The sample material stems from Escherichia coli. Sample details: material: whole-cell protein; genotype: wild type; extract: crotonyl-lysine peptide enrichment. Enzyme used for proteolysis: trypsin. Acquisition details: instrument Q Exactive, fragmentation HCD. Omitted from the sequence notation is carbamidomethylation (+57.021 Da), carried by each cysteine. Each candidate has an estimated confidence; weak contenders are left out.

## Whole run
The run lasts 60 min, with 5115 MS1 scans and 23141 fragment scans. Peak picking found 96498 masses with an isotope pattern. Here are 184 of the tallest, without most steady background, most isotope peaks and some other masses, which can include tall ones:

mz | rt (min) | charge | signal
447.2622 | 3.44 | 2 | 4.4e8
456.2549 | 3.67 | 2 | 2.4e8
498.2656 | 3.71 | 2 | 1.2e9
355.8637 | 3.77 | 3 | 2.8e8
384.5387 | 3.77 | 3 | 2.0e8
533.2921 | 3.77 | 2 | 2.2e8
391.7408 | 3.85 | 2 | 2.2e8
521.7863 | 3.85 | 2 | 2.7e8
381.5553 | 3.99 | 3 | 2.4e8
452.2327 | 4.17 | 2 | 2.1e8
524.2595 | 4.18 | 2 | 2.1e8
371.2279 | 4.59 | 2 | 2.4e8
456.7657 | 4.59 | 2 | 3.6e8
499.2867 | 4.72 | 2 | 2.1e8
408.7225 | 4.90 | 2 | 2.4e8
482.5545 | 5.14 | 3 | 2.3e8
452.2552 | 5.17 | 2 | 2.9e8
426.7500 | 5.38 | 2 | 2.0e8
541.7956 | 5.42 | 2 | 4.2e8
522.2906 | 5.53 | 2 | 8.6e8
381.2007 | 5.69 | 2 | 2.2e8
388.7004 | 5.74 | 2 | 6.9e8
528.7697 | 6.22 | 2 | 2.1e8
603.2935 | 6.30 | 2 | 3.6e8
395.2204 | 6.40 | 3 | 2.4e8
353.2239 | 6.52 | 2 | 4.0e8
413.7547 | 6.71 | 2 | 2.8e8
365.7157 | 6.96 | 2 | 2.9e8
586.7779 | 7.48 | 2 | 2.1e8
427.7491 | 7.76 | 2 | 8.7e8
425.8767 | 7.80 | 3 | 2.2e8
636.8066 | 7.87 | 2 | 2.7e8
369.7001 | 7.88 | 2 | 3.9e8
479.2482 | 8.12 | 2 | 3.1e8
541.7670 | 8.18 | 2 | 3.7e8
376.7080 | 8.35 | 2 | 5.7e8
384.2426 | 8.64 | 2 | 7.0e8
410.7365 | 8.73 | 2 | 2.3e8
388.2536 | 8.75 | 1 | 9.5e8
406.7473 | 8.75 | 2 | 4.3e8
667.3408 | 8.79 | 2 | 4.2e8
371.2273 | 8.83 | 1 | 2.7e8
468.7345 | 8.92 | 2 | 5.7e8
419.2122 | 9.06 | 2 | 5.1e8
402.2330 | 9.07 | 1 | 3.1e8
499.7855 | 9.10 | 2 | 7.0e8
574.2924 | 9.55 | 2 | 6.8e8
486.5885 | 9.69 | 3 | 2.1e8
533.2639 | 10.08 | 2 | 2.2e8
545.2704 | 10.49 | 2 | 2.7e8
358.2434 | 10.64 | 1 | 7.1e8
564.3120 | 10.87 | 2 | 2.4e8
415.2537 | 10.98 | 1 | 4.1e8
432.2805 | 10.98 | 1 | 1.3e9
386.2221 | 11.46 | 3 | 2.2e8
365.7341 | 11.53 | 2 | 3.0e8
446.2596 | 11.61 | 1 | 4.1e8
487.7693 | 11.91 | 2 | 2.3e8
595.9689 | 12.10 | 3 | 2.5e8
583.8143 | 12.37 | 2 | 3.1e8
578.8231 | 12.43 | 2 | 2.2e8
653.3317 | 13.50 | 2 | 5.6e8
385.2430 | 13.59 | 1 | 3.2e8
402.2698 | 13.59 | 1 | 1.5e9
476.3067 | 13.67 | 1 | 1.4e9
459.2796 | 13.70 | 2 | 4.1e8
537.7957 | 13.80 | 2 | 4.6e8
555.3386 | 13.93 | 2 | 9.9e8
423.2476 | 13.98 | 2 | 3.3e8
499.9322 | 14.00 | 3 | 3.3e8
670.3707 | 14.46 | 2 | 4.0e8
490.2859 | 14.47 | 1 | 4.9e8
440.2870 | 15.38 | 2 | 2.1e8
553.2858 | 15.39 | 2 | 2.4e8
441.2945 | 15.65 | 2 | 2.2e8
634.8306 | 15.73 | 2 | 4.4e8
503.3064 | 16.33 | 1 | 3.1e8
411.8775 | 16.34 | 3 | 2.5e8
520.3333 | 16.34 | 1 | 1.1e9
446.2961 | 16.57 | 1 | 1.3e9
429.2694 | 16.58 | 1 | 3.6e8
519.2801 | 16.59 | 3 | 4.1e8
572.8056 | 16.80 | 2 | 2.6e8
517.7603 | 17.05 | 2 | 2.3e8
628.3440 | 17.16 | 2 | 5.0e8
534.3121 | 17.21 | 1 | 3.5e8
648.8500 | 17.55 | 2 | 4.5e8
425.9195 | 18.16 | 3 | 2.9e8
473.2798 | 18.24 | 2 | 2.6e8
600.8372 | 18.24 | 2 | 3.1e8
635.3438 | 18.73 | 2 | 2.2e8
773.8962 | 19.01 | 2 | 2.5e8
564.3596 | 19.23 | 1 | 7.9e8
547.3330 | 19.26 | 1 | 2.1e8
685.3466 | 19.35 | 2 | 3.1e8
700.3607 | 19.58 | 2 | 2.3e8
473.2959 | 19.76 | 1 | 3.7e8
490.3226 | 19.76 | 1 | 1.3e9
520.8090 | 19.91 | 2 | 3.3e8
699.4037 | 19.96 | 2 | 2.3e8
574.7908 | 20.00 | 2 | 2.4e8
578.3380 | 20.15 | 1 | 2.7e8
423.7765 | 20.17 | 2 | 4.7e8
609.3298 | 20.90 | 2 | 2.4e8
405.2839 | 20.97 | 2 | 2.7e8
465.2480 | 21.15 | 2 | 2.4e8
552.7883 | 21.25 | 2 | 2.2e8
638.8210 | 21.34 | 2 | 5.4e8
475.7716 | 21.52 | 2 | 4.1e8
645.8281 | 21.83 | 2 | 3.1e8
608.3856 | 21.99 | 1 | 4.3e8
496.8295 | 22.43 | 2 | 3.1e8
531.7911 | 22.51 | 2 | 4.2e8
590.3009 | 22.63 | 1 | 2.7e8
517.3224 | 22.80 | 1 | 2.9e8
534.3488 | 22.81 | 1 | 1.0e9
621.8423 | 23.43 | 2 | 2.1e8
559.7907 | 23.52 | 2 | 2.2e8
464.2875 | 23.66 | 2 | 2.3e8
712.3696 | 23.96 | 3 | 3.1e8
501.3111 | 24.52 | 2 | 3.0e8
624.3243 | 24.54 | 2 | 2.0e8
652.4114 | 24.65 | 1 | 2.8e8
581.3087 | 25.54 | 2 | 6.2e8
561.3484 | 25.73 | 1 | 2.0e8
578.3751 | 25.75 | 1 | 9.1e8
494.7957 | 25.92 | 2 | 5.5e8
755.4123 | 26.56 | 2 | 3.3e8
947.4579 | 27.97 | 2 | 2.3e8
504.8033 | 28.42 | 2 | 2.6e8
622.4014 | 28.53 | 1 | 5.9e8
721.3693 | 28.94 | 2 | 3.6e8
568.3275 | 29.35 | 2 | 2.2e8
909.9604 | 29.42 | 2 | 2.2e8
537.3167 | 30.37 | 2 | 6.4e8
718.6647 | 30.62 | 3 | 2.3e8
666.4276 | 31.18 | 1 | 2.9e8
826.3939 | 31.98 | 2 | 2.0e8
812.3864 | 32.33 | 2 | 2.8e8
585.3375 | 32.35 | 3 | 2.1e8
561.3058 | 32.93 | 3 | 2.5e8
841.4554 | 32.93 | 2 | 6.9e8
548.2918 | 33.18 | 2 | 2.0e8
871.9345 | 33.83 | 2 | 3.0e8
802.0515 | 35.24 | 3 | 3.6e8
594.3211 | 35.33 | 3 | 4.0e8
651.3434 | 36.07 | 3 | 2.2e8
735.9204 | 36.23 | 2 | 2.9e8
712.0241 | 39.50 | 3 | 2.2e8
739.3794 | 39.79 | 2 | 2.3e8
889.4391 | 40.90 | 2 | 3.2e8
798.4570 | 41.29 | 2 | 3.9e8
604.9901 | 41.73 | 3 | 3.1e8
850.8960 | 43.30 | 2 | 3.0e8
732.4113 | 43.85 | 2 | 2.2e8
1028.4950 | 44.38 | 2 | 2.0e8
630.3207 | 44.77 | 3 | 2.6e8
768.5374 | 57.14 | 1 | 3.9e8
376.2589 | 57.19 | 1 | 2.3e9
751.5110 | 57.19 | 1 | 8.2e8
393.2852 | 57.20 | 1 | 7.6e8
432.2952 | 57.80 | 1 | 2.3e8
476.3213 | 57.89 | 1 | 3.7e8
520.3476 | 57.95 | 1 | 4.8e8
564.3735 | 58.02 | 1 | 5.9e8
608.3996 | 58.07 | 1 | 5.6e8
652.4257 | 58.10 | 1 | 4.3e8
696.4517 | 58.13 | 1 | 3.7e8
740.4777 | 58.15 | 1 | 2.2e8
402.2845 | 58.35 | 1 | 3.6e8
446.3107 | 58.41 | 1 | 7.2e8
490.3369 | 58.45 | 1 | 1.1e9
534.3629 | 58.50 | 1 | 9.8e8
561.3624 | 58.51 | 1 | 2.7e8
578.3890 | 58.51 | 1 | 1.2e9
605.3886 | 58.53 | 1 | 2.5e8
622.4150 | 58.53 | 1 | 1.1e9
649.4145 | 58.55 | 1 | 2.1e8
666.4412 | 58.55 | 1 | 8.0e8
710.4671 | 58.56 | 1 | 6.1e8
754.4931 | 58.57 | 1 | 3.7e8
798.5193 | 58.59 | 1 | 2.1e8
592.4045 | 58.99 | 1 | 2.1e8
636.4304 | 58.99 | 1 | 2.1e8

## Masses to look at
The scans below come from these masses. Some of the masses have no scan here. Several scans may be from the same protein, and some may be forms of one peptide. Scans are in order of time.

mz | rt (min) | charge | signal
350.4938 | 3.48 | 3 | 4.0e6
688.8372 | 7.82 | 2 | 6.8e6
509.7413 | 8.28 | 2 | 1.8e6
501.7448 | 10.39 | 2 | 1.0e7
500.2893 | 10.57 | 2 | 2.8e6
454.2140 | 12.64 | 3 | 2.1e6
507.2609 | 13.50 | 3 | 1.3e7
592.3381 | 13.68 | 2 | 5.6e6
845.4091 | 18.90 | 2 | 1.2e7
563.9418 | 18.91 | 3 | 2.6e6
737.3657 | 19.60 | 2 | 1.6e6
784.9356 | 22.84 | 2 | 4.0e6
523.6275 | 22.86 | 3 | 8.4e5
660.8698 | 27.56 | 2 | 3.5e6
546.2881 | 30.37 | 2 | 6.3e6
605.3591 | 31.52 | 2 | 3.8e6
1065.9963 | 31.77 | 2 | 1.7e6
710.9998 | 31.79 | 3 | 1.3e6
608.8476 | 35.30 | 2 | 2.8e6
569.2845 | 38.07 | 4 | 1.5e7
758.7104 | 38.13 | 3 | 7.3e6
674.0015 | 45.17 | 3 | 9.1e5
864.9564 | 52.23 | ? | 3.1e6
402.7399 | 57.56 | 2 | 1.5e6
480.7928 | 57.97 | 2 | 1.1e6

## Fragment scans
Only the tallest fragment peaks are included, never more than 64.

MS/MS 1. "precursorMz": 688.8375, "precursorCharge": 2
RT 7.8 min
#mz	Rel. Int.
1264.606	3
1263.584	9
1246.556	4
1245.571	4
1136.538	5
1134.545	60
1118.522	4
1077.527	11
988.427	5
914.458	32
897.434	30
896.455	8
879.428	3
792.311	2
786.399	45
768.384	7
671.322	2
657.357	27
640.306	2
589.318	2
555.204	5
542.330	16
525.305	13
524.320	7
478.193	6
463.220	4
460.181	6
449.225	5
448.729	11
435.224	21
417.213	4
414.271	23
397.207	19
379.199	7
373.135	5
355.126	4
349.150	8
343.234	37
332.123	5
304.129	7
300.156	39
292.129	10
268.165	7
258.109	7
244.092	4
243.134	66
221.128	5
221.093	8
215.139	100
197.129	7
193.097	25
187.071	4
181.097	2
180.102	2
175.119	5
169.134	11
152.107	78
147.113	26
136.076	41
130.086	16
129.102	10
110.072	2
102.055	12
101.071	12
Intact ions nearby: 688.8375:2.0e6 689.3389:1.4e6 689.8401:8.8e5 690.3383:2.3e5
Leading candidate: LEGYQEDQAK(cr)K 0.99
From: Protein YdgA (ydgA, P77804)
Ions assigned: 147.113 = y1, 343.234 = y2, 414.271 = y3, 542.330 = y4, 657.357 = y5, 786.399 = y6, 914.458 = y7, 1077.527 = y8, 1134.545 = y9, 1263.584 = y10, 243.134 = b2, 300.156 = b3, 463.220 = b4, 129.102 = y1-H2O, 130.086 = y1-NH3, 524.320 = y4-H2O, 525.305 = y4-NH3, 768.384 = y6-H2O, 896.455 = y7-H2O, 897.434 = y7-NH3, 448.729 = y7-H2O(2+), 1245.571 = y10-H2O, 1246.556 = y10-NH3, 215.139 = a2, 435.224 = a4, 187.071 = internal EG, 193.097 = internal GY-CO, 221.093 = internal GY, 244.092 = internal DQ, 258.109 = internal QE, 268.165 = internal AK(cr), 292.129 = internal YQ, 349.150 = internal GYQ, 355.126 = internal QED-H2O, 373.135 = internal QED, 478.193 = internal EGYQ, 101.071 = immonium Q, 102.055 = immonium E, 136.076 = immonium Y

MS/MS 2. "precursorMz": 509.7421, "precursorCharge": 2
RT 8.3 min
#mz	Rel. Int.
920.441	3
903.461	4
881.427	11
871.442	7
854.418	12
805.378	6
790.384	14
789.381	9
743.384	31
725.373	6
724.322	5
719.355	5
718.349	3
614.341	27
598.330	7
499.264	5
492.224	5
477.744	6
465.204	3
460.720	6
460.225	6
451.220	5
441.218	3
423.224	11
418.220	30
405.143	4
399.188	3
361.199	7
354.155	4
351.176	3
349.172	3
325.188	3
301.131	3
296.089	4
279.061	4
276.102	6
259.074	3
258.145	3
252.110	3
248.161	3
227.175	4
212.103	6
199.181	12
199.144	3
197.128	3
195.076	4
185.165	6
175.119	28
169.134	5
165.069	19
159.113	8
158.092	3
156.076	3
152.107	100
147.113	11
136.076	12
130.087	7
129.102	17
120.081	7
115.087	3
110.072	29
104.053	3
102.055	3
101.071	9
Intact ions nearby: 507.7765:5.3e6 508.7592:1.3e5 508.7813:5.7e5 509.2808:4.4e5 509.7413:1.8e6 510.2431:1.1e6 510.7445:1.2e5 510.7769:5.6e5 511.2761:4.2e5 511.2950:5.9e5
Leading candidate: M(ox)QEK(cr)GWR 0.99
From: Phosphoglucosamine mutase (glmM, Q8X9L2)
Ions assigned: 175.119 = y1, 361.199 = y2, 418.220 = y3, 614.341 = y4, 743.384 = y5, 871.442 = y6, 276.102 = b2, 405.143 = b3, 158.092 = y1-NH3, 725.373 = y5-H2O, 854.418 = y6-NH3, 212.103 = b2-CH4SO, 259.074 = b2-NH3, 477.744 = precursor-CH4SO(2+), 101.071 = immonium Q, 102.055 = immonium E, 104.053 = immonium M

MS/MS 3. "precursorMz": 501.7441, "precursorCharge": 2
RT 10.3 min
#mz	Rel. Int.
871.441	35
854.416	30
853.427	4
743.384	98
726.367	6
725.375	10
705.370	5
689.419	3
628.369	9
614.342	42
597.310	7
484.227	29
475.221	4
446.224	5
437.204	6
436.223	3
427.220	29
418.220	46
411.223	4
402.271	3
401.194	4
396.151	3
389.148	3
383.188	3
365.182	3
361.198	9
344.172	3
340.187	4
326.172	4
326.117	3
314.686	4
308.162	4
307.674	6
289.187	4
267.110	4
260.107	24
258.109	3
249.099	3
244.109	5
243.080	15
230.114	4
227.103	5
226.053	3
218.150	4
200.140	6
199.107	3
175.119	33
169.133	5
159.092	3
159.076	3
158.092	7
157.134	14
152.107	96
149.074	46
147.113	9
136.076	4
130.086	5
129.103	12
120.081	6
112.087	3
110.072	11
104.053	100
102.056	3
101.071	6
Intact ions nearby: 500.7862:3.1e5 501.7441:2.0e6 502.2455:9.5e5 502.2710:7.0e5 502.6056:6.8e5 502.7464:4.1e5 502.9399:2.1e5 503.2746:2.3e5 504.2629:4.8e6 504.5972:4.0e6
Compared with scan 2, this peptide measures about 16.00 Da lighter. Shared peaks include scan 2's y1, y2, y3, y4, y5 and y6. Shifted by that mass: scan 2's b2 to 260.107, b3 to 389.148.
Leading candidate: MQEK(cr)GWR 0.99
From: Phosphoglucosamine mutase (glmM, Q8X9L2)
Ions assigned: 175.119 = y1, 361.198 = y2, 418.220 = y3, 614.342 = y4, 307.674 = y4(2+), 743.384 = y5, 871.441 = y6, 436.223 = y6(2+), 260.107 = b2, 389.148 = b3, 158.092 = y1-NH3, 344.172 = y2-NH3, 401.194 = y3-NH3, 597.310 = y4-NH3, 725.375 = y5-H2O, 853.427 = y6-H2O, 854.416 = y6-NH3, 427.220 = y6-H2O(2+), 243.080 = b2-NH3, 230.114 = internal QE-CO, 244.109 = internal GW, 258.109 = internal QE, 308.162 = internal EK(cr)-H2O, 326.172 = internal EK(cr), 101.071 = immonium Q, 102.056 = immonium E, 104.053 = immonium M, 112.087 = immonium R-NH3, 159.092 = immonium W

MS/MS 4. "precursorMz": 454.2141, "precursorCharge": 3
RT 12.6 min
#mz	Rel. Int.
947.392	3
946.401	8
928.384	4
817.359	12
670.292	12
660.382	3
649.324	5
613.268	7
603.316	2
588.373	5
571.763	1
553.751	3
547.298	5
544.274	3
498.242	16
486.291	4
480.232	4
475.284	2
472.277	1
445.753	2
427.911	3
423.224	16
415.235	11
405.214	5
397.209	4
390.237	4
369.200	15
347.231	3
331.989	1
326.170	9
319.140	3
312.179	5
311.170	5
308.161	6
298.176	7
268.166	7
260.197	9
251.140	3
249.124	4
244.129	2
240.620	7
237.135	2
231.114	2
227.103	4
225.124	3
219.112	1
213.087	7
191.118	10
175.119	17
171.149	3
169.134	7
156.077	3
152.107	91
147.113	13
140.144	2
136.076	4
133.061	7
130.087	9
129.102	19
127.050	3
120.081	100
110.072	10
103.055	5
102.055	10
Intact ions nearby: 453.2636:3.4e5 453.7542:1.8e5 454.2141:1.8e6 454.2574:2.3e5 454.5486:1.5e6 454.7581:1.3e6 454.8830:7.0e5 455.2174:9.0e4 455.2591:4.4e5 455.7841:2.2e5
Leading candidate: FAK(cr)EFGDEGHR 0.99
From: Hydrogenase-2 small chain (hybO, P69743)
Ions assigned: 175.119 = y1, 312.179 = y2, 369.200 = y3, 498.242 = y4, 613.268 = y5, 670.292 = y6, 817.359 = y7, 946.401 = y8, 571.763 = y9(2+), 219.112 = b2, 415.235 = b3, 544.274 = b4, 480.232 = y4-H2O, 240.620 = y4-H2O(2+), 928.384 = y8-H2O, 191.118 = a2, 268.166 = internal AK(cr), 298.176 = internal K(cr)E-CO, 308.161 = internal K(cr)E-H2O, 326.170 = internal K(cr)E, 397.209 = internal AK(cr)E, 102.055 = immonium E, 110.072 = immonium H, 120.081 = immonium F

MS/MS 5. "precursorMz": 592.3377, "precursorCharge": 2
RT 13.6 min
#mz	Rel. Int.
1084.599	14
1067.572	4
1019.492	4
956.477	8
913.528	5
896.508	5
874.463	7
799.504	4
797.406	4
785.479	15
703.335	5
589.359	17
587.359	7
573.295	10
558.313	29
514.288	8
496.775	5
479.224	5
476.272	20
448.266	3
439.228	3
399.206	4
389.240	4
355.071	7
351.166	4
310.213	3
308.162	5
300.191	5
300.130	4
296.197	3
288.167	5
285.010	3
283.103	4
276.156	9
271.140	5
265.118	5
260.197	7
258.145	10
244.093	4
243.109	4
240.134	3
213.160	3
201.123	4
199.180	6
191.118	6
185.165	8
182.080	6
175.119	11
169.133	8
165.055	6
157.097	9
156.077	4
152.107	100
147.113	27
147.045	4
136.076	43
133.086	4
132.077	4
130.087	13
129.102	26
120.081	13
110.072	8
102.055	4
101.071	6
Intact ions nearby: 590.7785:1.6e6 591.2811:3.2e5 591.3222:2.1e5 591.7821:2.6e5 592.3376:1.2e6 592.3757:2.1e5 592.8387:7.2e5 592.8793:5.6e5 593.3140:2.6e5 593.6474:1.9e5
Leading candidate: VGNQK(cr)LSLEK 0.99
From: Protein YdgA (ydgA, P77804)
Ions assigned: 147.113 = y1, 276.156 = y2, 389.240 = y3, 476.272 = y4, 589.359 = y5, 785.479 = y6, 913.528 = y7, 514.288 = y8(2+), 1084.599 = y9, 157.097 = b2, 271.140 = b3, 130.087 = y1-NH3, 258.145 = y2-H2O, 896.508 = y7-NH3, 448.266 = y7-H2O(2+), 1067.572 = y9-NH3, 129.102 = a2, 300.130 = internal GNQ, 439.228 = internal NQK(cr), 101.071 = immonium Q, 102.055 = immonium E

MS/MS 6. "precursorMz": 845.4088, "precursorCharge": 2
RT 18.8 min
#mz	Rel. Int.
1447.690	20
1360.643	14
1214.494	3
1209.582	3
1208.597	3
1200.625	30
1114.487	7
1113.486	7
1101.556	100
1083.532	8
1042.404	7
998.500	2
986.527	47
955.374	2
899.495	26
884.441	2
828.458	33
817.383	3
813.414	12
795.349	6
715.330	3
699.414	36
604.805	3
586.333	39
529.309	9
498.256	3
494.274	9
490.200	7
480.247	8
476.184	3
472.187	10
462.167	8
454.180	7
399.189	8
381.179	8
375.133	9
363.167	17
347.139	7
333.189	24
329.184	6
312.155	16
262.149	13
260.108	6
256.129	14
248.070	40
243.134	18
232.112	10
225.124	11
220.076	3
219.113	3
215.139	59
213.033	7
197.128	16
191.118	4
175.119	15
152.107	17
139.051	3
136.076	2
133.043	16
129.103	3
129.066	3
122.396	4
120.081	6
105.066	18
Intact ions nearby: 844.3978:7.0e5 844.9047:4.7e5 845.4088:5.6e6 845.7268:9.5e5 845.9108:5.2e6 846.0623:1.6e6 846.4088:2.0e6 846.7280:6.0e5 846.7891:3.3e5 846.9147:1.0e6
Leading candidate: EISCVDSAELGK(cr)ASR 0.99
From: Phosphoglucosamine mutase (glmM, Q8X9L2)
Ions assigned: 175.119 = y1, 262.149 = y2, 333.189 = y3, 529.309 = y4, 586.333 = y5, 699.414 = y6, 828.458 = y7, 899.495 = y8, 986.527 = y9, 1101.556 = y10, 1200.625 = y11, 1360.643 = y12, 1447.690 = y13, 243.134 = b2, 490.200 = b4, 225.124 = b2-H2O, 312.155 = b3-H2O, 472.187 = b4-H2O, 215.139 = a2, 220.076 = internal SC-CO, 232.112 = internal CV-CO, 248.070 = internal SC, 260.108 = internal CV, 347.139 = internal SCV, 375.133 = internal CVD, 462.167 = internal SCVD, 133.043 = immonium C(cam)

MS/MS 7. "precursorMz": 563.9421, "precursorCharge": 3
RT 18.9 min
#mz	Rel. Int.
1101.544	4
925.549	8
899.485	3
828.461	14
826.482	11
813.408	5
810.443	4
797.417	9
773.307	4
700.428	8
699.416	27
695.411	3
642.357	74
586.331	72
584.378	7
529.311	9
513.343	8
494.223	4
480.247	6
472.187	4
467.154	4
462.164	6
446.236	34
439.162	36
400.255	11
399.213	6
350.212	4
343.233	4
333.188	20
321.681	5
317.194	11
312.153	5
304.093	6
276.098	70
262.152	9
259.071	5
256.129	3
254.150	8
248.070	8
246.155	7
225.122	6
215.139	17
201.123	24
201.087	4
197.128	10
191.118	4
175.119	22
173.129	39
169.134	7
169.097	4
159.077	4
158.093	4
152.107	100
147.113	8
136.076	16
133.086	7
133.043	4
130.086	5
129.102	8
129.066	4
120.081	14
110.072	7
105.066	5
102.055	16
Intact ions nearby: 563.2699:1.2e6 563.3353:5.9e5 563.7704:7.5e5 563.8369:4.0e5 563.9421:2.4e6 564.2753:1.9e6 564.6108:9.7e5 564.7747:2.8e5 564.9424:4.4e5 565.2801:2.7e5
Same neutral mass as scan 6, at another charge and at about the same time. The peaks in common include that scan's y1, y2, y3, y4, y5, y6 and y7.
Leading candidate: EISCVDSAELGK(cr)ASR 0.99
From: Phosphoglucosamine mutase (glmM, Q8X9L2)
Ions assigned: 175.119 = y1, 262.152 = y2, 333.188 = y3, 529.311 = y4, 586.331 = y5, 699.416 = y6, 350.212 = y6(2+), 828.461 = y7, 158.093 = y1-NH3, 810.443 = y7-H2O, 225.122 = b2-H2O, 312.153 = b3-H2O, 472.187 = b4-H2O, 773.307 = b7-H2O, 102.055 = a1, 215.139 = a2, 462.164 = internal SCVD, 133.043 = immonium C(cam)

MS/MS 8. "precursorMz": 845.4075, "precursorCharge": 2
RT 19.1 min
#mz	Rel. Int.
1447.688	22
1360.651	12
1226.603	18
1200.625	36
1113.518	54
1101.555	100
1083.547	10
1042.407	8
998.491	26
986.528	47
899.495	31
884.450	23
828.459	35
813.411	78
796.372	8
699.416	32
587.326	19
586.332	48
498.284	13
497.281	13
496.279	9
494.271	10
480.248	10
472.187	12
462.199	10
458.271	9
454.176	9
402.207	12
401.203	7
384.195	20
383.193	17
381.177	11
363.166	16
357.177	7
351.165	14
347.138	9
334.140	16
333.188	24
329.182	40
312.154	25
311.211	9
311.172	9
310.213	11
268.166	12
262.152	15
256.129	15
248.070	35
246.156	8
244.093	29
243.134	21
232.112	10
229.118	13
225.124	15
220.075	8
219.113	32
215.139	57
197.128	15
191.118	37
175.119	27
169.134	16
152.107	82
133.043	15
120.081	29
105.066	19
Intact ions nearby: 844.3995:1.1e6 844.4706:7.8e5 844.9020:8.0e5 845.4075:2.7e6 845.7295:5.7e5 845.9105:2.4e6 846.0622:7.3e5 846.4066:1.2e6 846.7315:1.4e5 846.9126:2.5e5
Same precursor as scan 6 and at about the same time. Recurring here: scan 6's y6, y7, y8, y9, y10, y11, y12 and y13.
Leading candidate: EISCVDSAELGK(cr)ASR 0.99
From: Phosphoglucosamine mutase (glmM, Q8X9L2)
Ions assigned: 175.119 = y1, 262.152 = y2, 333.188 = y3, 586.332 = y5, 699.416 = y6, 828.459 = y7, 899.495 = y8, 986.528 = y9, 1101.555 = y10, 1200.625 = y11, 1360.651 = y12, 1447.688 = y13, 243.134 = b2, 1083.547 = y10-H2O, 225.124 = b2-H2O, 312.154 = b3-H2O, 472.187 = b4-H2O, 215.139 = a2, 347.138 = internal SCV, 401.203 = internal SAEL, 496.279 = internal ELGK(cr), 133.043 = immonium C(cam)

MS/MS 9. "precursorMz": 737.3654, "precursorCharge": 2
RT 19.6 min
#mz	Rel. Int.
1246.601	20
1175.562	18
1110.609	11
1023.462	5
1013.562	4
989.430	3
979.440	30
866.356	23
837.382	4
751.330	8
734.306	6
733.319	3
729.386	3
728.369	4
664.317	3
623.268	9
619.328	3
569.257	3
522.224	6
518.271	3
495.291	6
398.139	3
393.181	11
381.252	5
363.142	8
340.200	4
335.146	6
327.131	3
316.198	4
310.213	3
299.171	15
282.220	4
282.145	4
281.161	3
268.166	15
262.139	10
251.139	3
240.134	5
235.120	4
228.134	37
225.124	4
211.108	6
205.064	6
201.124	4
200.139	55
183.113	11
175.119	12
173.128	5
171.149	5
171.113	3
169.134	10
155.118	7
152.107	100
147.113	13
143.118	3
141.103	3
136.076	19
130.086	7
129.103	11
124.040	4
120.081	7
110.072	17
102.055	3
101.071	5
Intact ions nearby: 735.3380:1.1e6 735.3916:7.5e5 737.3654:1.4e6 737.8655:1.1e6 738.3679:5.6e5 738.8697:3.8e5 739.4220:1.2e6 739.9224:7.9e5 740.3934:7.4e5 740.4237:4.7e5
Leading candidate: NLAK(cr)LDQTEMDK 0.99
From: DNA polymerase III subunit theta (holE, P0ABT0)
Ions assigned: 147.113 = y1, 262.139 = y2, 393.181 = y3, 522.224 = y4, 623.268 = y5, 751.330 = y6, 866.356 = y7, 979.440 = y8, 1175.562 = y9, 1246.601 = y10, 228.134 = b2, 299.171 = b3, 495.291 = b4, 664.317 = b11(2+), 129.103 = y1-H2O, 130.086 = y1-NH3, 733.319 = y6-H2O, 734.306 = y6-NH3, 211.108 = b2-NH3, 281.161 = b3-H2O, 282.145 = b3-NH3, 200.139 = a2, 268.166 = internal AK(cr), 282.220 = internal K(cr)L-CO, 310.213 = internal K(cr)L, 381.252 = internal LAK(cr), 101.071 = immonium Q, 102.055 = immonium E

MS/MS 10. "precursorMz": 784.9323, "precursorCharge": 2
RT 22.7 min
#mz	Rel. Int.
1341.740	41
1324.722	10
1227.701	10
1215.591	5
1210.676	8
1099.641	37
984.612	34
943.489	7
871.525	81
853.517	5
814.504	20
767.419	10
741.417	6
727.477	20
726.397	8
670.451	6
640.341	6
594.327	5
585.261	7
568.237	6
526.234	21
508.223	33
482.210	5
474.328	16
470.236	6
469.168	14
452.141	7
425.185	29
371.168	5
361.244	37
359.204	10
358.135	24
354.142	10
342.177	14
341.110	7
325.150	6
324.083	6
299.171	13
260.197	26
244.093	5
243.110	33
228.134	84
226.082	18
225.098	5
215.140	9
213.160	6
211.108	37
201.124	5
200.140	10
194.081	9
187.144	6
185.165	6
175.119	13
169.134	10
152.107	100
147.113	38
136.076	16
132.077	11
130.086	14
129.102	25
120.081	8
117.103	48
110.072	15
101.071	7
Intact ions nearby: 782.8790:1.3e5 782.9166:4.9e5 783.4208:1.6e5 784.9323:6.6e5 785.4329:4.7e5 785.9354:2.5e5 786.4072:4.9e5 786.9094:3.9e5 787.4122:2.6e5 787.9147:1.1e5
Leading candidate: VQNQDLGSGK(cr)LTLK 0.99
From: Protein YdgA (ydgA, P77804)
Ions assigned: 147.113 = y1, 260.197 = y2, 361.244 = y3, 474.328 = y4, 670.451 = y5, 727.477 = y6, 814.504 = y7, 871.525 = y8, 984.612 = y9, 1099.641 = y10, 1227.701 = y11, 1341.740 = y12, 228.134 = b2, 342.177 = b3, 470.236 = b4, 585.261 = b5, 129.102 = y1-H2O, 130.086 = y1-NH3, 853.517 = y8-H2O, 1210.676 = y11-NH3, 1324.722 = y12-NH3, 726.397 = y13-H2O(2+), 211.108 = b2-NH3, 325.150 = b3-NH3, 568.237 = b5-NH3, 200.140 = a2, 187.144 = internal LT-CO, 215.140 = internal LT, 243.110 = internal QN, 244.093 = internal QD, 358.135 = internal NQD, 371.168 = internal QNQ, 101.071 = immonium Q

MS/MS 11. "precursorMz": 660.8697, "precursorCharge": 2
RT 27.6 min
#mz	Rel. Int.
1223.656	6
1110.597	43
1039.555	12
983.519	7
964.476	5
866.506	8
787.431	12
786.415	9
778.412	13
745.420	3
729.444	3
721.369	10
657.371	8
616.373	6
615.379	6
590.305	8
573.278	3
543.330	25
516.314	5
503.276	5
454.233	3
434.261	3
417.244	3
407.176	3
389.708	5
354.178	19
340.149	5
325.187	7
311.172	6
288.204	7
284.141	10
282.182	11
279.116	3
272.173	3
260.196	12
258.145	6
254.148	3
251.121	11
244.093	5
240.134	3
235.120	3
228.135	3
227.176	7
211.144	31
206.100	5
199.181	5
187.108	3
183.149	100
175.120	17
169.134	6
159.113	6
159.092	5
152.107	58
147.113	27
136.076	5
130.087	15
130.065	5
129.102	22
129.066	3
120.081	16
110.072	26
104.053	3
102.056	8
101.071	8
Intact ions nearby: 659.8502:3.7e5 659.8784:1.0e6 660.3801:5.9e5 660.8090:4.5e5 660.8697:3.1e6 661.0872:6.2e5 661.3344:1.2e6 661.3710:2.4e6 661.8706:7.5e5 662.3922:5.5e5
Leading candidate: PIAGK(cr)ENPWIK 0.90
From: Protein YdgA (ydgA, P77804)
Ions assigned: 147.113 = y1, 260.196 = y2, 543.330 = y4, 657.371 = y5, 786.415 = y6, 1039.555 = y8, 1110.597 = y9, 211.144 = b2, 282.182 = b3, 778.412 = b7, 389.708 = b7(2+), 129.102 = y1-H2O, 130.087 = y1-NH3, 183.149 = a2, 101.071 = internal AG-CO, 129.066 = internal AG, 244.093 = internal EN, 254.148 = internal GK(cr), 284.141 = internal PW, 325.187 = internal AGK(cr), 454.233 = internal AGK(cr)E, 102.056 = immonium E, 159.092 = immonium W

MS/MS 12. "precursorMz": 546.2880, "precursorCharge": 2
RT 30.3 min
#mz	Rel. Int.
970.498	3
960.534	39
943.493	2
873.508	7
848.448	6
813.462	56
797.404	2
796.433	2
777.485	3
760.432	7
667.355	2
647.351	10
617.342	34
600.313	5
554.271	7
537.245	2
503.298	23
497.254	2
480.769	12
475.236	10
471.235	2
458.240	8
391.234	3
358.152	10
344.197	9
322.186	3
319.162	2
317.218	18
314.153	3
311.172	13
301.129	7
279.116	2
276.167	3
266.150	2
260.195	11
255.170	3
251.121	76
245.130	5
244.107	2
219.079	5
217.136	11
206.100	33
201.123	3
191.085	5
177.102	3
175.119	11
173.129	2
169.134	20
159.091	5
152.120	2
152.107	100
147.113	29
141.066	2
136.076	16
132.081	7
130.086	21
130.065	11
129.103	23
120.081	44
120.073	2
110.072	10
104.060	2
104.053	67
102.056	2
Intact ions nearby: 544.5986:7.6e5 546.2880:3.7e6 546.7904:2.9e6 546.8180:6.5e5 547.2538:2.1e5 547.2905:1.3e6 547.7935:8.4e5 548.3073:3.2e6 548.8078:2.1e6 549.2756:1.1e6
Leading candidate: MFK(cr)NWGLK 0.99
From: Bacterioferritin (bfr, P0ABD3)
Ions assigned: 147.113 = y1, 260.195 = y2, 317.218 = y3, 503.298 = y4, 617.342 = y5, 813.462 = y6, 960.534 = y7, 480.769 = y7(2+), 279.116 = b2, 475.236 = b3, 129.103 = y1-H2O, 130.086 = y1-NH3, 600.313 = y5-NH3, 796.433 = y6-NH3, 251.121 = a2, 244.107 = internal WG, 301.129 = internal NW, 311.172 = internal K(cr)N, 344.197 = internal FK(cr), 358.152 = internal NWG, 458.240 = internal FK(cr)N, 471.235 = internal NWGL, 497.254 = internal K(cr)NW, 554.271 = internal K(cr)NWG, 104.053 = immonium M, 120.081 = immonium F, 159.091 = immonium W

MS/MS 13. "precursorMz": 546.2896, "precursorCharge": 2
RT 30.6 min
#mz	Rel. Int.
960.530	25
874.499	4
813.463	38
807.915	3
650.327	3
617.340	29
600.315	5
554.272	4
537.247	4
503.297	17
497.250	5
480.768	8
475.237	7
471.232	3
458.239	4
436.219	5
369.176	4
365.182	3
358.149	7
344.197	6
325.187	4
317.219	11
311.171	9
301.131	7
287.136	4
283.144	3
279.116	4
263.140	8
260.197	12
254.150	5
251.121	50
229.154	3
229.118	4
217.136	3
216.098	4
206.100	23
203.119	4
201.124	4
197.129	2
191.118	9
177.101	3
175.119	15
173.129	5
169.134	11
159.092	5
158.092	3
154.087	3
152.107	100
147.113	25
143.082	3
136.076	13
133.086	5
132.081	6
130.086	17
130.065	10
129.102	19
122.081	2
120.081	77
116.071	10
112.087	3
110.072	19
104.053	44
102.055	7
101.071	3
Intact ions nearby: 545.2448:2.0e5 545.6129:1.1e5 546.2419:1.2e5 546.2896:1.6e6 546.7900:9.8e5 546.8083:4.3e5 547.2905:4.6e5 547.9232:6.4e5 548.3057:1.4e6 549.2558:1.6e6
Same precursor as scan 12 and at about the same time. The peaks in common include scan 12's y1, y2, y3, y4, y5, y6, y7 and y7(2+).
Leading candidate: MFK(cr)NWGLK 0.99
From: Bacterioferritin (bfr, P0ABD3)
Ions assigned: 147.113 = y1, 260.197 = y2, 317.219 = y3, 503.297 = y4, 617.340 = y5, 813.463 = y6, 960.530 = y7, 480.768 = y7(2+), 279.116 = b2, 475.237 = b3, 129.102 = y1-H2O, 130.086 = y1-NH3, 600.315 = y5-NH3, 251.121 = a2, 301.131 = internal NW, 311.171 = internal K(cr)N, 344.197 = internal FK(cr), 358.149 = internal NWG, 458.239 = internal FK(cr)N, 471.232 = internal NWGL, 497.250 = internal K(cr)NW, 554.272 = internal K(cr)NWG, 104.053 = immonium M, 120.081 = immonium F, 159.092 = immonium W

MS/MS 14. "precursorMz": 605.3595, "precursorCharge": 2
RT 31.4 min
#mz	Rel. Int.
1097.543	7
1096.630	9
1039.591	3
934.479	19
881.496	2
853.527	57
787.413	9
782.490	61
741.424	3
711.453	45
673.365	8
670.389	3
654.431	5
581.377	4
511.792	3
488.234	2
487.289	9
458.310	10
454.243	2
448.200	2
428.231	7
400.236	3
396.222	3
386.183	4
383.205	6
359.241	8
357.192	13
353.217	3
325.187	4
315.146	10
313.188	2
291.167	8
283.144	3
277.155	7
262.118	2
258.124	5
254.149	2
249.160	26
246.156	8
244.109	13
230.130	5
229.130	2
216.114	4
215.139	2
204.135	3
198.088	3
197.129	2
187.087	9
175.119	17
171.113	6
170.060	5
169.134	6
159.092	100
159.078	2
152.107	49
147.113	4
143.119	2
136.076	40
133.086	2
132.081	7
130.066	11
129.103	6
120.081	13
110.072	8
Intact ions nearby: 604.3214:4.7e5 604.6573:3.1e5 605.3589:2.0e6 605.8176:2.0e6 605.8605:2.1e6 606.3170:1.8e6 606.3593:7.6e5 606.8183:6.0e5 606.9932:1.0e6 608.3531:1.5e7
Leading candidate: LGWAAGK(cr)VLAR 0.99
From: Phosphoglucosamine mutase (glmM, Q8X9L2)
Ions assigned: 175.119 = y1, 246.156 = y2, 359.241 = y3, 458.310 = y4, 654.431 = y5, 711.453 = y6, 782.490 = y7, 853.527 = y8, 1096.630 = y10, 171.113 = b2, 357.192 = b3, 428.231 = b4, 229.130 = y2-NH3, 511.792 = y9-NH3(2+), 143.119 = a2, 400.236 = a4, 216.114 = internal GW-CO, 230.130 = internal WA-CO, 244.109 = internal GW, 254.149 = internal GK(cr), 258.124 = internal WA, 315.146 = internal GWA, 325.187 = internal AGK(cr), 353.217 = internal GK(cr)V, 386.183 = internal GWAA, 396.222 = internal AAGK(cr), 159.092 = immonium W

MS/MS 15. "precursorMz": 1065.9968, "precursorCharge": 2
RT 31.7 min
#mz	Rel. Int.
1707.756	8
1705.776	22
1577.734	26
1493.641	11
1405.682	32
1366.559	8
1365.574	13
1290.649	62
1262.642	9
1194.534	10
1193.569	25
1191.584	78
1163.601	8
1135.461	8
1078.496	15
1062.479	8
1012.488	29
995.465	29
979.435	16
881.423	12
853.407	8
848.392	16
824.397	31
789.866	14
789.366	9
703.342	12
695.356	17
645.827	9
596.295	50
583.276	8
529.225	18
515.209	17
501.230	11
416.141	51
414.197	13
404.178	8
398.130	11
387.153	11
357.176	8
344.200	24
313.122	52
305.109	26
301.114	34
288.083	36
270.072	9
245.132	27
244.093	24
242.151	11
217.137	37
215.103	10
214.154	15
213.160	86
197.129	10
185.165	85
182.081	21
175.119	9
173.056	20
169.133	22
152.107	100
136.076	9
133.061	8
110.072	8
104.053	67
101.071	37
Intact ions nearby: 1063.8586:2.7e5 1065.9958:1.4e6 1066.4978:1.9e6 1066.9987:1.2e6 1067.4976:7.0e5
Leading candidate: VIMVDHEGNK(cr)VDGDQIMY 0.90
From: Phosphoglucosamine mutase (glmM, Q8X9L2)
Ions assigned: 182.081 = y1, 313.122 = y2, 213.160 = b2, 344.200 = b3, 695.356 = b6, 824.397 = b7, 881.423 = b8, 995.465 = b9, 1191.584 = b10, 596.295 = b10(2+), 1290.649 = b11, 645.827 = b11(2+), 1405.682 = b12, 703.342 = b12(2+), 1577.734 = b14, 789.366 = b14(2+), 1705.776 = b15, 185.165 = a2, 173.056 = internal DG, 214.154 = internal QI-CO, 215.103 = internal VD, 217.137 = internal IM-CO, 242.151 = internal QI, 244.093 = internal DQ, 245.132 = internal IM, 288.083 = internal DGD, 301.114 = internal EGN, 357.176 = internal DQI, 387.153 = internal VDGD, 414.197 = internal GDQI, 416.141 = internal DGDQ, 101.071 = immonium Q, 104.053 = immonium M, 110.072 = immonium H, 136.076 = immonium Y, 789.866 = b14(2+) iso1

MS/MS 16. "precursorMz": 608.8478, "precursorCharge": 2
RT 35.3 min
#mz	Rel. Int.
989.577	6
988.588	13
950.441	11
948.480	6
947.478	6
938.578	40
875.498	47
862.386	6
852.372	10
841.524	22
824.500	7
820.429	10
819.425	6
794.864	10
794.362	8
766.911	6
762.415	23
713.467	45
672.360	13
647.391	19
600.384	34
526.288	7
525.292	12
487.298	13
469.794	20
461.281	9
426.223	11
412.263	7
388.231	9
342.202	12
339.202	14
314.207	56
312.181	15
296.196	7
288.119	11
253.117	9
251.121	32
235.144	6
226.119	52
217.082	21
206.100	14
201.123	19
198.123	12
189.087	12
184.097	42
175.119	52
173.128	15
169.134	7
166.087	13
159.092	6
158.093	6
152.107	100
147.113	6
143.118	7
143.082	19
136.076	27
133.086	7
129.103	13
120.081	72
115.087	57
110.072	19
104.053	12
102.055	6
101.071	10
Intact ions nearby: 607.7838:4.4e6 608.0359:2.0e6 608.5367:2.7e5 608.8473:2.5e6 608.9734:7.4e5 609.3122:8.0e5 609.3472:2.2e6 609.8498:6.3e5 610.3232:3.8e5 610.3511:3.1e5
Leading candidate: MFPQILVNVR 0.99
From: Phosphoglucosamine mutase (glmM, Q8X9L2)
Ions assigned: 175.119 = y1, 388.231 = y3, 487.298 = y4, 600.384 = y5, 713.467 = y6, 841.524 = y7, 938.578 = y8, 469.794 = y8(2+), 158.093 = y1-NH3, 824.500 = y7-NH3, 461.281 = y8-NH3(2+), 251.121 = a2, 339.202 = internal PQI, 101.071 = immonium Q, 104.053 = immonium M, 120.081 = immonium F

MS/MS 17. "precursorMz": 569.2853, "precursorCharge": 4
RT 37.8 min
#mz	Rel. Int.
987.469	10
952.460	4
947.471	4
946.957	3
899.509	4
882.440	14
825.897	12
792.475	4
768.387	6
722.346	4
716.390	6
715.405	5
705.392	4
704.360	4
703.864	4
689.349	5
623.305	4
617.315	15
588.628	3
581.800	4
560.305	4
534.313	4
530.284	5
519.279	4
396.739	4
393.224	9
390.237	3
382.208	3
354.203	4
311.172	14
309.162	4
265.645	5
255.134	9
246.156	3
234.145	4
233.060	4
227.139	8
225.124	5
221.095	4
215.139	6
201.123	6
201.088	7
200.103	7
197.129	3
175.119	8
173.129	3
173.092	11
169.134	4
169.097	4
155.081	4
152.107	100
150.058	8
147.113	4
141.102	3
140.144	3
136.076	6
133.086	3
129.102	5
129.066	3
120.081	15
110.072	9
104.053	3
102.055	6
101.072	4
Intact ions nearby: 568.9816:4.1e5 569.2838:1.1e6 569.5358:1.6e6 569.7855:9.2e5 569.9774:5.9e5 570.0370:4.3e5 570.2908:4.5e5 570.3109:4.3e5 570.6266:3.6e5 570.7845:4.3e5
Leading candidate: NK(cr)AELDEYREELVSHFAR 0.99
From: Z-ring associated protein G (zapG, P0ADW5)
Ions assigned: 175.119 = y1, 246.156 = y2, 393.224 = y3, 530.284 = y4, 265.645 = y4(2+), 617.315 = y5, 309.162 = y5(2+), 716.390 = y6, 703.864 = y11(2+), 768.387 = y12(2+), 825.897 = y13(2+), 882.440 = y14(2+), 588.628 = y14(3+), 946.957 = y15(2+), 311.172 = b2, 382.208 = b3, 102.055 = immonium E, 110.072 = immonium H, 120.081 = immonium F, 136.076 = immonium Y, 704.360 = y11(2+) iso1

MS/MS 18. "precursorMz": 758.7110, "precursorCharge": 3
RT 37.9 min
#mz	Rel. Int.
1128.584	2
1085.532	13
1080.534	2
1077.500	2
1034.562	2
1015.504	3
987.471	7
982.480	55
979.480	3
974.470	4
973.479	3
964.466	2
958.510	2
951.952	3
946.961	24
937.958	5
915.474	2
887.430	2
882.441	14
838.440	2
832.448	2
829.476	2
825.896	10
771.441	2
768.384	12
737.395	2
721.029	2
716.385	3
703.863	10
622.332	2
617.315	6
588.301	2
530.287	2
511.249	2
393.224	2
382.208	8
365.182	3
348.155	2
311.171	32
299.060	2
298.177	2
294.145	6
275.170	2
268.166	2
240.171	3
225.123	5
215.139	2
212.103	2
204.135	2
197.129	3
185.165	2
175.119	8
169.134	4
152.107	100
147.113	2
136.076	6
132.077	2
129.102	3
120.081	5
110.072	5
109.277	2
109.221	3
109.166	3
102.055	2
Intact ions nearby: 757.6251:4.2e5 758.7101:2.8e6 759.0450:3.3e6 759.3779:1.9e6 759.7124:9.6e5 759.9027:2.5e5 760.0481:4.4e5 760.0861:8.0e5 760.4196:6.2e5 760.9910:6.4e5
Same neutral mass as scan 17, in a different charge state and at about the same time. Recurring here: that scan's y4, y5, y6, y11(2+), y12(2+), y13(2+), y14(2+) and y15(2+).
Leading candidate: NK(cr)AELDEYREELVSHFAR 0.99
From: Z-ring associated protein G (zapG, P0ADW5)
Ions assigned: 175.119 = y1, 393.224 = y3, 530.287 = y4, 617.315 = y5, 716.385 = y6, 829.476 = y7, 958.510 = y8, 622.332 = y10(2+), 703.863 = y11(2+), 768.384 = y12(2+), 825.896 = y13(2+), 882.441 = y14(2+), 946.961 = y15(2+), 982.480 = y16(2+), 1080.534 = y17(2+), 311.171 = b2, 382.208 = b3, 511.249 = b4, 937.958 = y15-H2O(2+), 973.479 = y16-H2O(2+), 294.145 = b2-NH3, 365.182 = b3-NH3, 240.171 = internal K(cr)A-CO, 268.166 = internal K(cr)A, 102.055 = immonium E, 110.072 = immonium H, 120.081 = immonium F, 136.076 = immonium Y

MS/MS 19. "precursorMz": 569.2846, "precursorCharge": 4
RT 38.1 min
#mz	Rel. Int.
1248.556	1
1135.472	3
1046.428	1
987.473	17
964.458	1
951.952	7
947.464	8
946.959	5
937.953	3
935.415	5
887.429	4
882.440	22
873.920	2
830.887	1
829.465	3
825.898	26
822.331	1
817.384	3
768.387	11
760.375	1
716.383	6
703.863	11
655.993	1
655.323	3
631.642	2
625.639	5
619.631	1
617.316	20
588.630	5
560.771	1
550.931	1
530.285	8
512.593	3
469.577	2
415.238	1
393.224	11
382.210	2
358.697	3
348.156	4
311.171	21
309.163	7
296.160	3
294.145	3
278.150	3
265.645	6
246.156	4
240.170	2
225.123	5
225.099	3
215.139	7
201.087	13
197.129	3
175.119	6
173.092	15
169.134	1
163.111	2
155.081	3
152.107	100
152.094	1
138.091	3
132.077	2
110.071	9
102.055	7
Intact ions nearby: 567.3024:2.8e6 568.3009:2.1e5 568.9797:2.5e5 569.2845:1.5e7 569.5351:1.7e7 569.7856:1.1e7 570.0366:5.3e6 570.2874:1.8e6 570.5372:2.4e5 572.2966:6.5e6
The same neutral mass as scan 18, in a different charge state and at about the same time. Recurring here: that scan's y5, y6, y7, y11(2+), y12(2+), y13(2+), y14(2+) and y15(2+).
Leading candidate: NK(cr)AELDEYREELVSHFAR 0.99
From: Z-ring associated protein G (zapG, P0ADW5)
Ions assigned: 175.119 = y1, 246.156 = y2, 393.224 = y3, 530.285 = y4, 265.645 = y4(2+), 617.316 = y5, 309.163 = y5(2+), 716.383 = y6, 358.697 = y6(2+), 829.465 = y7, 415.238 = y7(2+), 703.863 = y11(2+), 469.577 = y11(3+), 768.387 = y12(2+), 512.593 = y12(3+), 825.898 = y13(2+), 550.931 = y13(3+), 882.440 = y14(2+), 588.630 = y14(3+), 946.959 = y15(2+), 631.642 = y15(3+), 655.323 = y16(3+), 311.171 = b2, 382.210 = b3, 817.384 = y13-NH3(2+), 873.920 = y14-NH3(2+), 937.953 = y15-H2O(2+), 294.145 = b2-NH3, 173.092 = internal AE-CO, 201.087 = internal AE, 225.099 = internal SH, 102.055 = immonium E, 110.071 = immonium H, 947.464 = y15(2+) iso1

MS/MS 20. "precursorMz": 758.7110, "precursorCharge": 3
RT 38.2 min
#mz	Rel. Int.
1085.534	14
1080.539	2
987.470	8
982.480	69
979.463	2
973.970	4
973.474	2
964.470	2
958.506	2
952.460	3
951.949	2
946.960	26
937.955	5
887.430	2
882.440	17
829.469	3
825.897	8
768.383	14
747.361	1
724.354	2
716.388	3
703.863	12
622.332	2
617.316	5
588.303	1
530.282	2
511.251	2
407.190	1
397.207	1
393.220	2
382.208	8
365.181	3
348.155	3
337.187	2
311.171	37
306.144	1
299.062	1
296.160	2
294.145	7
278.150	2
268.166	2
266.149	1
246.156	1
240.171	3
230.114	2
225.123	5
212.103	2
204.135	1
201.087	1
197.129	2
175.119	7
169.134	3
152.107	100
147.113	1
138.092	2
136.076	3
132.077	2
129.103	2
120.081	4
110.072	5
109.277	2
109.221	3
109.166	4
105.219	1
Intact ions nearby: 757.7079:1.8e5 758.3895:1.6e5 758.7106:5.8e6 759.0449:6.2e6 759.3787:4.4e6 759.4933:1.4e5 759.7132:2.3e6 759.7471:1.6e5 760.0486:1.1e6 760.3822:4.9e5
The same precursor as scan 18 and at about the same time. Shared peaks include that scan's y10(2+), y11(2+), y12(2+), y13(2+), y14(2+), y15(2+), y16(2+) and y17(2+).
Leading candidate: NK(cr)AELDEYREELVSHFAR 0.99
From: Z-ring associated protein G (zapG, P0ADW5)
Ions assigned: 175.119 = y1, 246.156 = y2, 393.220 = y3, 530.282 = y4, 617.316 = y5, 716.388 = y6, 829.469 = y7, 958.506 = y8, 622.332 = y10(2+), 703.863 = y11(2+), 768.383 = y12(2+), 825.897 = y13(2+), 882.440 = y14(2+), 946.960 = y15(2+), 982.480 = y16(2+), 1080.539 = y17(2+), 311.171 = b2, 382.208 = b3, 511.251 = b4, 937.955 = y15-H2O(2+), 973.474 = y16-H2O(2+), 973.970 = y16-NH3(2+), 294.145 = b2-NH3, 365.181 = b3-NH3, 201.087 = internal AE, 240.171 = internal K(cr)A-CO, 268.166 = internal K(cr)A, 397.207 = internal K(cr)AE, 110.072 = immonium H, 120.081 = immonium F, 136.076 = immonium Y

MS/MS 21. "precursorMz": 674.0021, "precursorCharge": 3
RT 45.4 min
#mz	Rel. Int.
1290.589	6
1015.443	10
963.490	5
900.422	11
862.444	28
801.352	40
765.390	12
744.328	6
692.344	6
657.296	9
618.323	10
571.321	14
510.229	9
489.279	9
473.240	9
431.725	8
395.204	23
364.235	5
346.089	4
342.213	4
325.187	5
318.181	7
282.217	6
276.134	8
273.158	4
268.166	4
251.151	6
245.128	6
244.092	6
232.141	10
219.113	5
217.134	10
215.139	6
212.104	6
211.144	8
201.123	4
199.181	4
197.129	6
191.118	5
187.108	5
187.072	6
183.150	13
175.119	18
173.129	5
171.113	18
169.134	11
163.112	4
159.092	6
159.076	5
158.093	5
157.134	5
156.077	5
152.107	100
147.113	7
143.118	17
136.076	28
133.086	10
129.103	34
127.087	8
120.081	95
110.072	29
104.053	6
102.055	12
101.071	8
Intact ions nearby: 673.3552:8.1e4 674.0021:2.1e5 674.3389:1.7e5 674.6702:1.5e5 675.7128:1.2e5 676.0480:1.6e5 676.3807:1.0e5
Leading candidate: PLFDMAK(cr)GETPFEINSR 0.90
From: Protein YdgA (ydgA, P77804)
Ions assigned: 175.119 = y1, 489.279 = y4, 618.323 = y5, 765.390 = y6, 862.444 = y7, 431.725 = y7(2+), 963.490 = y8, 211.144 = b2, 473.240 = b4, 158.093 = y1-NH3, 183.150 = a2, 325.187 = internal AK(cr)G, 102.055 = immonium E, 104.053 = immonium M, 120.081 = immonium F

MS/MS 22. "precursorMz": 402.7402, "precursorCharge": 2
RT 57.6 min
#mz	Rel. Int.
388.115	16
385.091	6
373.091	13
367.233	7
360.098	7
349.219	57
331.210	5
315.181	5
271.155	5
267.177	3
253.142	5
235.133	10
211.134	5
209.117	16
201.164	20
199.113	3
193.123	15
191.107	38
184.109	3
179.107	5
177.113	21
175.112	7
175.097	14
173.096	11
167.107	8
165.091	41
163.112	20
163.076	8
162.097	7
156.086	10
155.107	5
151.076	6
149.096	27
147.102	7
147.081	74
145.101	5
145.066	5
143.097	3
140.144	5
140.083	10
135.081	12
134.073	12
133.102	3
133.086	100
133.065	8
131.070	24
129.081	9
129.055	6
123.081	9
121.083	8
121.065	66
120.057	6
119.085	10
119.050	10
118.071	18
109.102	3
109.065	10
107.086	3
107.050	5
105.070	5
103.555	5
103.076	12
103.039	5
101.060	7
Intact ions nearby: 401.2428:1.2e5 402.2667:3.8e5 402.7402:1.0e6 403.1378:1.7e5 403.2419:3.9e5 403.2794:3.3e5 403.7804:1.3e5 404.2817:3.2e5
Leading candidate: unassigned

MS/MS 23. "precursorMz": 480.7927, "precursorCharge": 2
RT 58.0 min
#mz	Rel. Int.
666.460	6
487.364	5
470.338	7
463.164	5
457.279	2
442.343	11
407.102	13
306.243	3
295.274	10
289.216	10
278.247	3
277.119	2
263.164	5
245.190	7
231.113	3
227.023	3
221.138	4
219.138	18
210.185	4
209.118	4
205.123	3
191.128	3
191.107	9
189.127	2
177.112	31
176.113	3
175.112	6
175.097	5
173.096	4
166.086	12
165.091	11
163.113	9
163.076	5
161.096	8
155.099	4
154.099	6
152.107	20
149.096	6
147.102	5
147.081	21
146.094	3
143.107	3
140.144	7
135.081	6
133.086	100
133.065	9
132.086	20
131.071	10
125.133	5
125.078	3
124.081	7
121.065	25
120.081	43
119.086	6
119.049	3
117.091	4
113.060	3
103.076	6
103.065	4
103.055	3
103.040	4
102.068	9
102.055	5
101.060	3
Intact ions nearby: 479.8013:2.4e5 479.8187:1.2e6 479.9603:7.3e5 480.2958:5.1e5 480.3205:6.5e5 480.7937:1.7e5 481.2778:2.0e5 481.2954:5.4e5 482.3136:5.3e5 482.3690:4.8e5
Leading candidate: none found

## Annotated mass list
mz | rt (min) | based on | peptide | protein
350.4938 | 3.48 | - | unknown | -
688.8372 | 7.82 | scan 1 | LEGYQEDQAK(cr)K | ydgA
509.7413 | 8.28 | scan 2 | M(ox)QEK(cr)GWR | glmM
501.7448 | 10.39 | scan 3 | MQEK(cr)GWR | glmM
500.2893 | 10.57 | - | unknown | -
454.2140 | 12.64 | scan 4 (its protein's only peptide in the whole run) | FAK(cr)EFGDEGHR | hybO (rests on one peptide)
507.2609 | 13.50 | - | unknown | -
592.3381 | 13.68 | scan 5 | VGNQK(cr)LSLEK | ydgA
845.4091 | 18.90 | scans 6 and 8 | EISCVDSAELGK(cr)ASR | glmM
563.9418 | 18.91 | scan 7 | EISCVDSAELGK(cr)ASR | glmM
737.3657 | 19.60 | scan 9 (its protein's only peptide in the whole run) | NLAK(cr)LDQTEMDK | holE (rests on one peptide)
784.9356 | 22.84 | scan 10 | VQNQDLGSGK(cr)LTLK | ydgA
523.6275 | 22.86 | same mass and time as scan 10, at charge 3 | VQNQDLGSGK(cr)LTLK | ydgA
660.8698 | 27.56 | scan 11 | PIAGK(cr)ENPWIK | ydgA
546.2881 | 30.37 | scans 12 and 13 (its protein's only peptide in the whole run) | MFK(cr)NWGLK | bfr (rests on one peptide)
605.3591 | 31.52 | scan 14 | LGWAAGK(cr)VLAR | glmM
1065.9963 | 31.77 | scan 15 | VIMVDHEGNK(cr)VDGDQIMY | glmM
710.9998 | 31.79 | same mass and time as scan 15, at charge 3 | VIMVDHEGNK(cr)VDGDQIMY | glmM
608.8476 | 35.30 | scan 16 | MFPQILVNVR | glmM
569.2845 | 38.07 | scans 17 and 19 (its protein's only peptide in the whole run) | NK(cr)AELDEYREELVSHFAR | zapG (rests on one peptide)
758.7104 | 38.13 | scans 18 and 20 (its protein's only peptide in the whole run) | NK(cr)AELDEYREELVSHFAR | zapG (rests on one peptide)
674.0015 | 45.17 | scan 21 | PLFDMAK(cr)GETPFEINSR | ydgA
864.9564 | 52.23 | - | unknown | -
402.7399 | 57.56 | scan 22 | unknown | -
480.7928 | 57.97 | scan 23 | unknown | -

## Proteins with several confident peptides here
- Scans 1, 5, 10, 11 and 21: 5 peptides of Protein YdgA (ydgA, P77804). These scans cover residues 75-85, 130-146, 232-241, 285-298 and 423-433 of its 502 residues.
- Scans 2, 3, 6, 7, 8, 14, 15 and 16: 5 peptides of Phosphoglucosamine mutase (glmM, Q8X9L2). These scans cover residues 29-39, 136-150, 247-264, 315-321 and 368-377 of its 445 residues.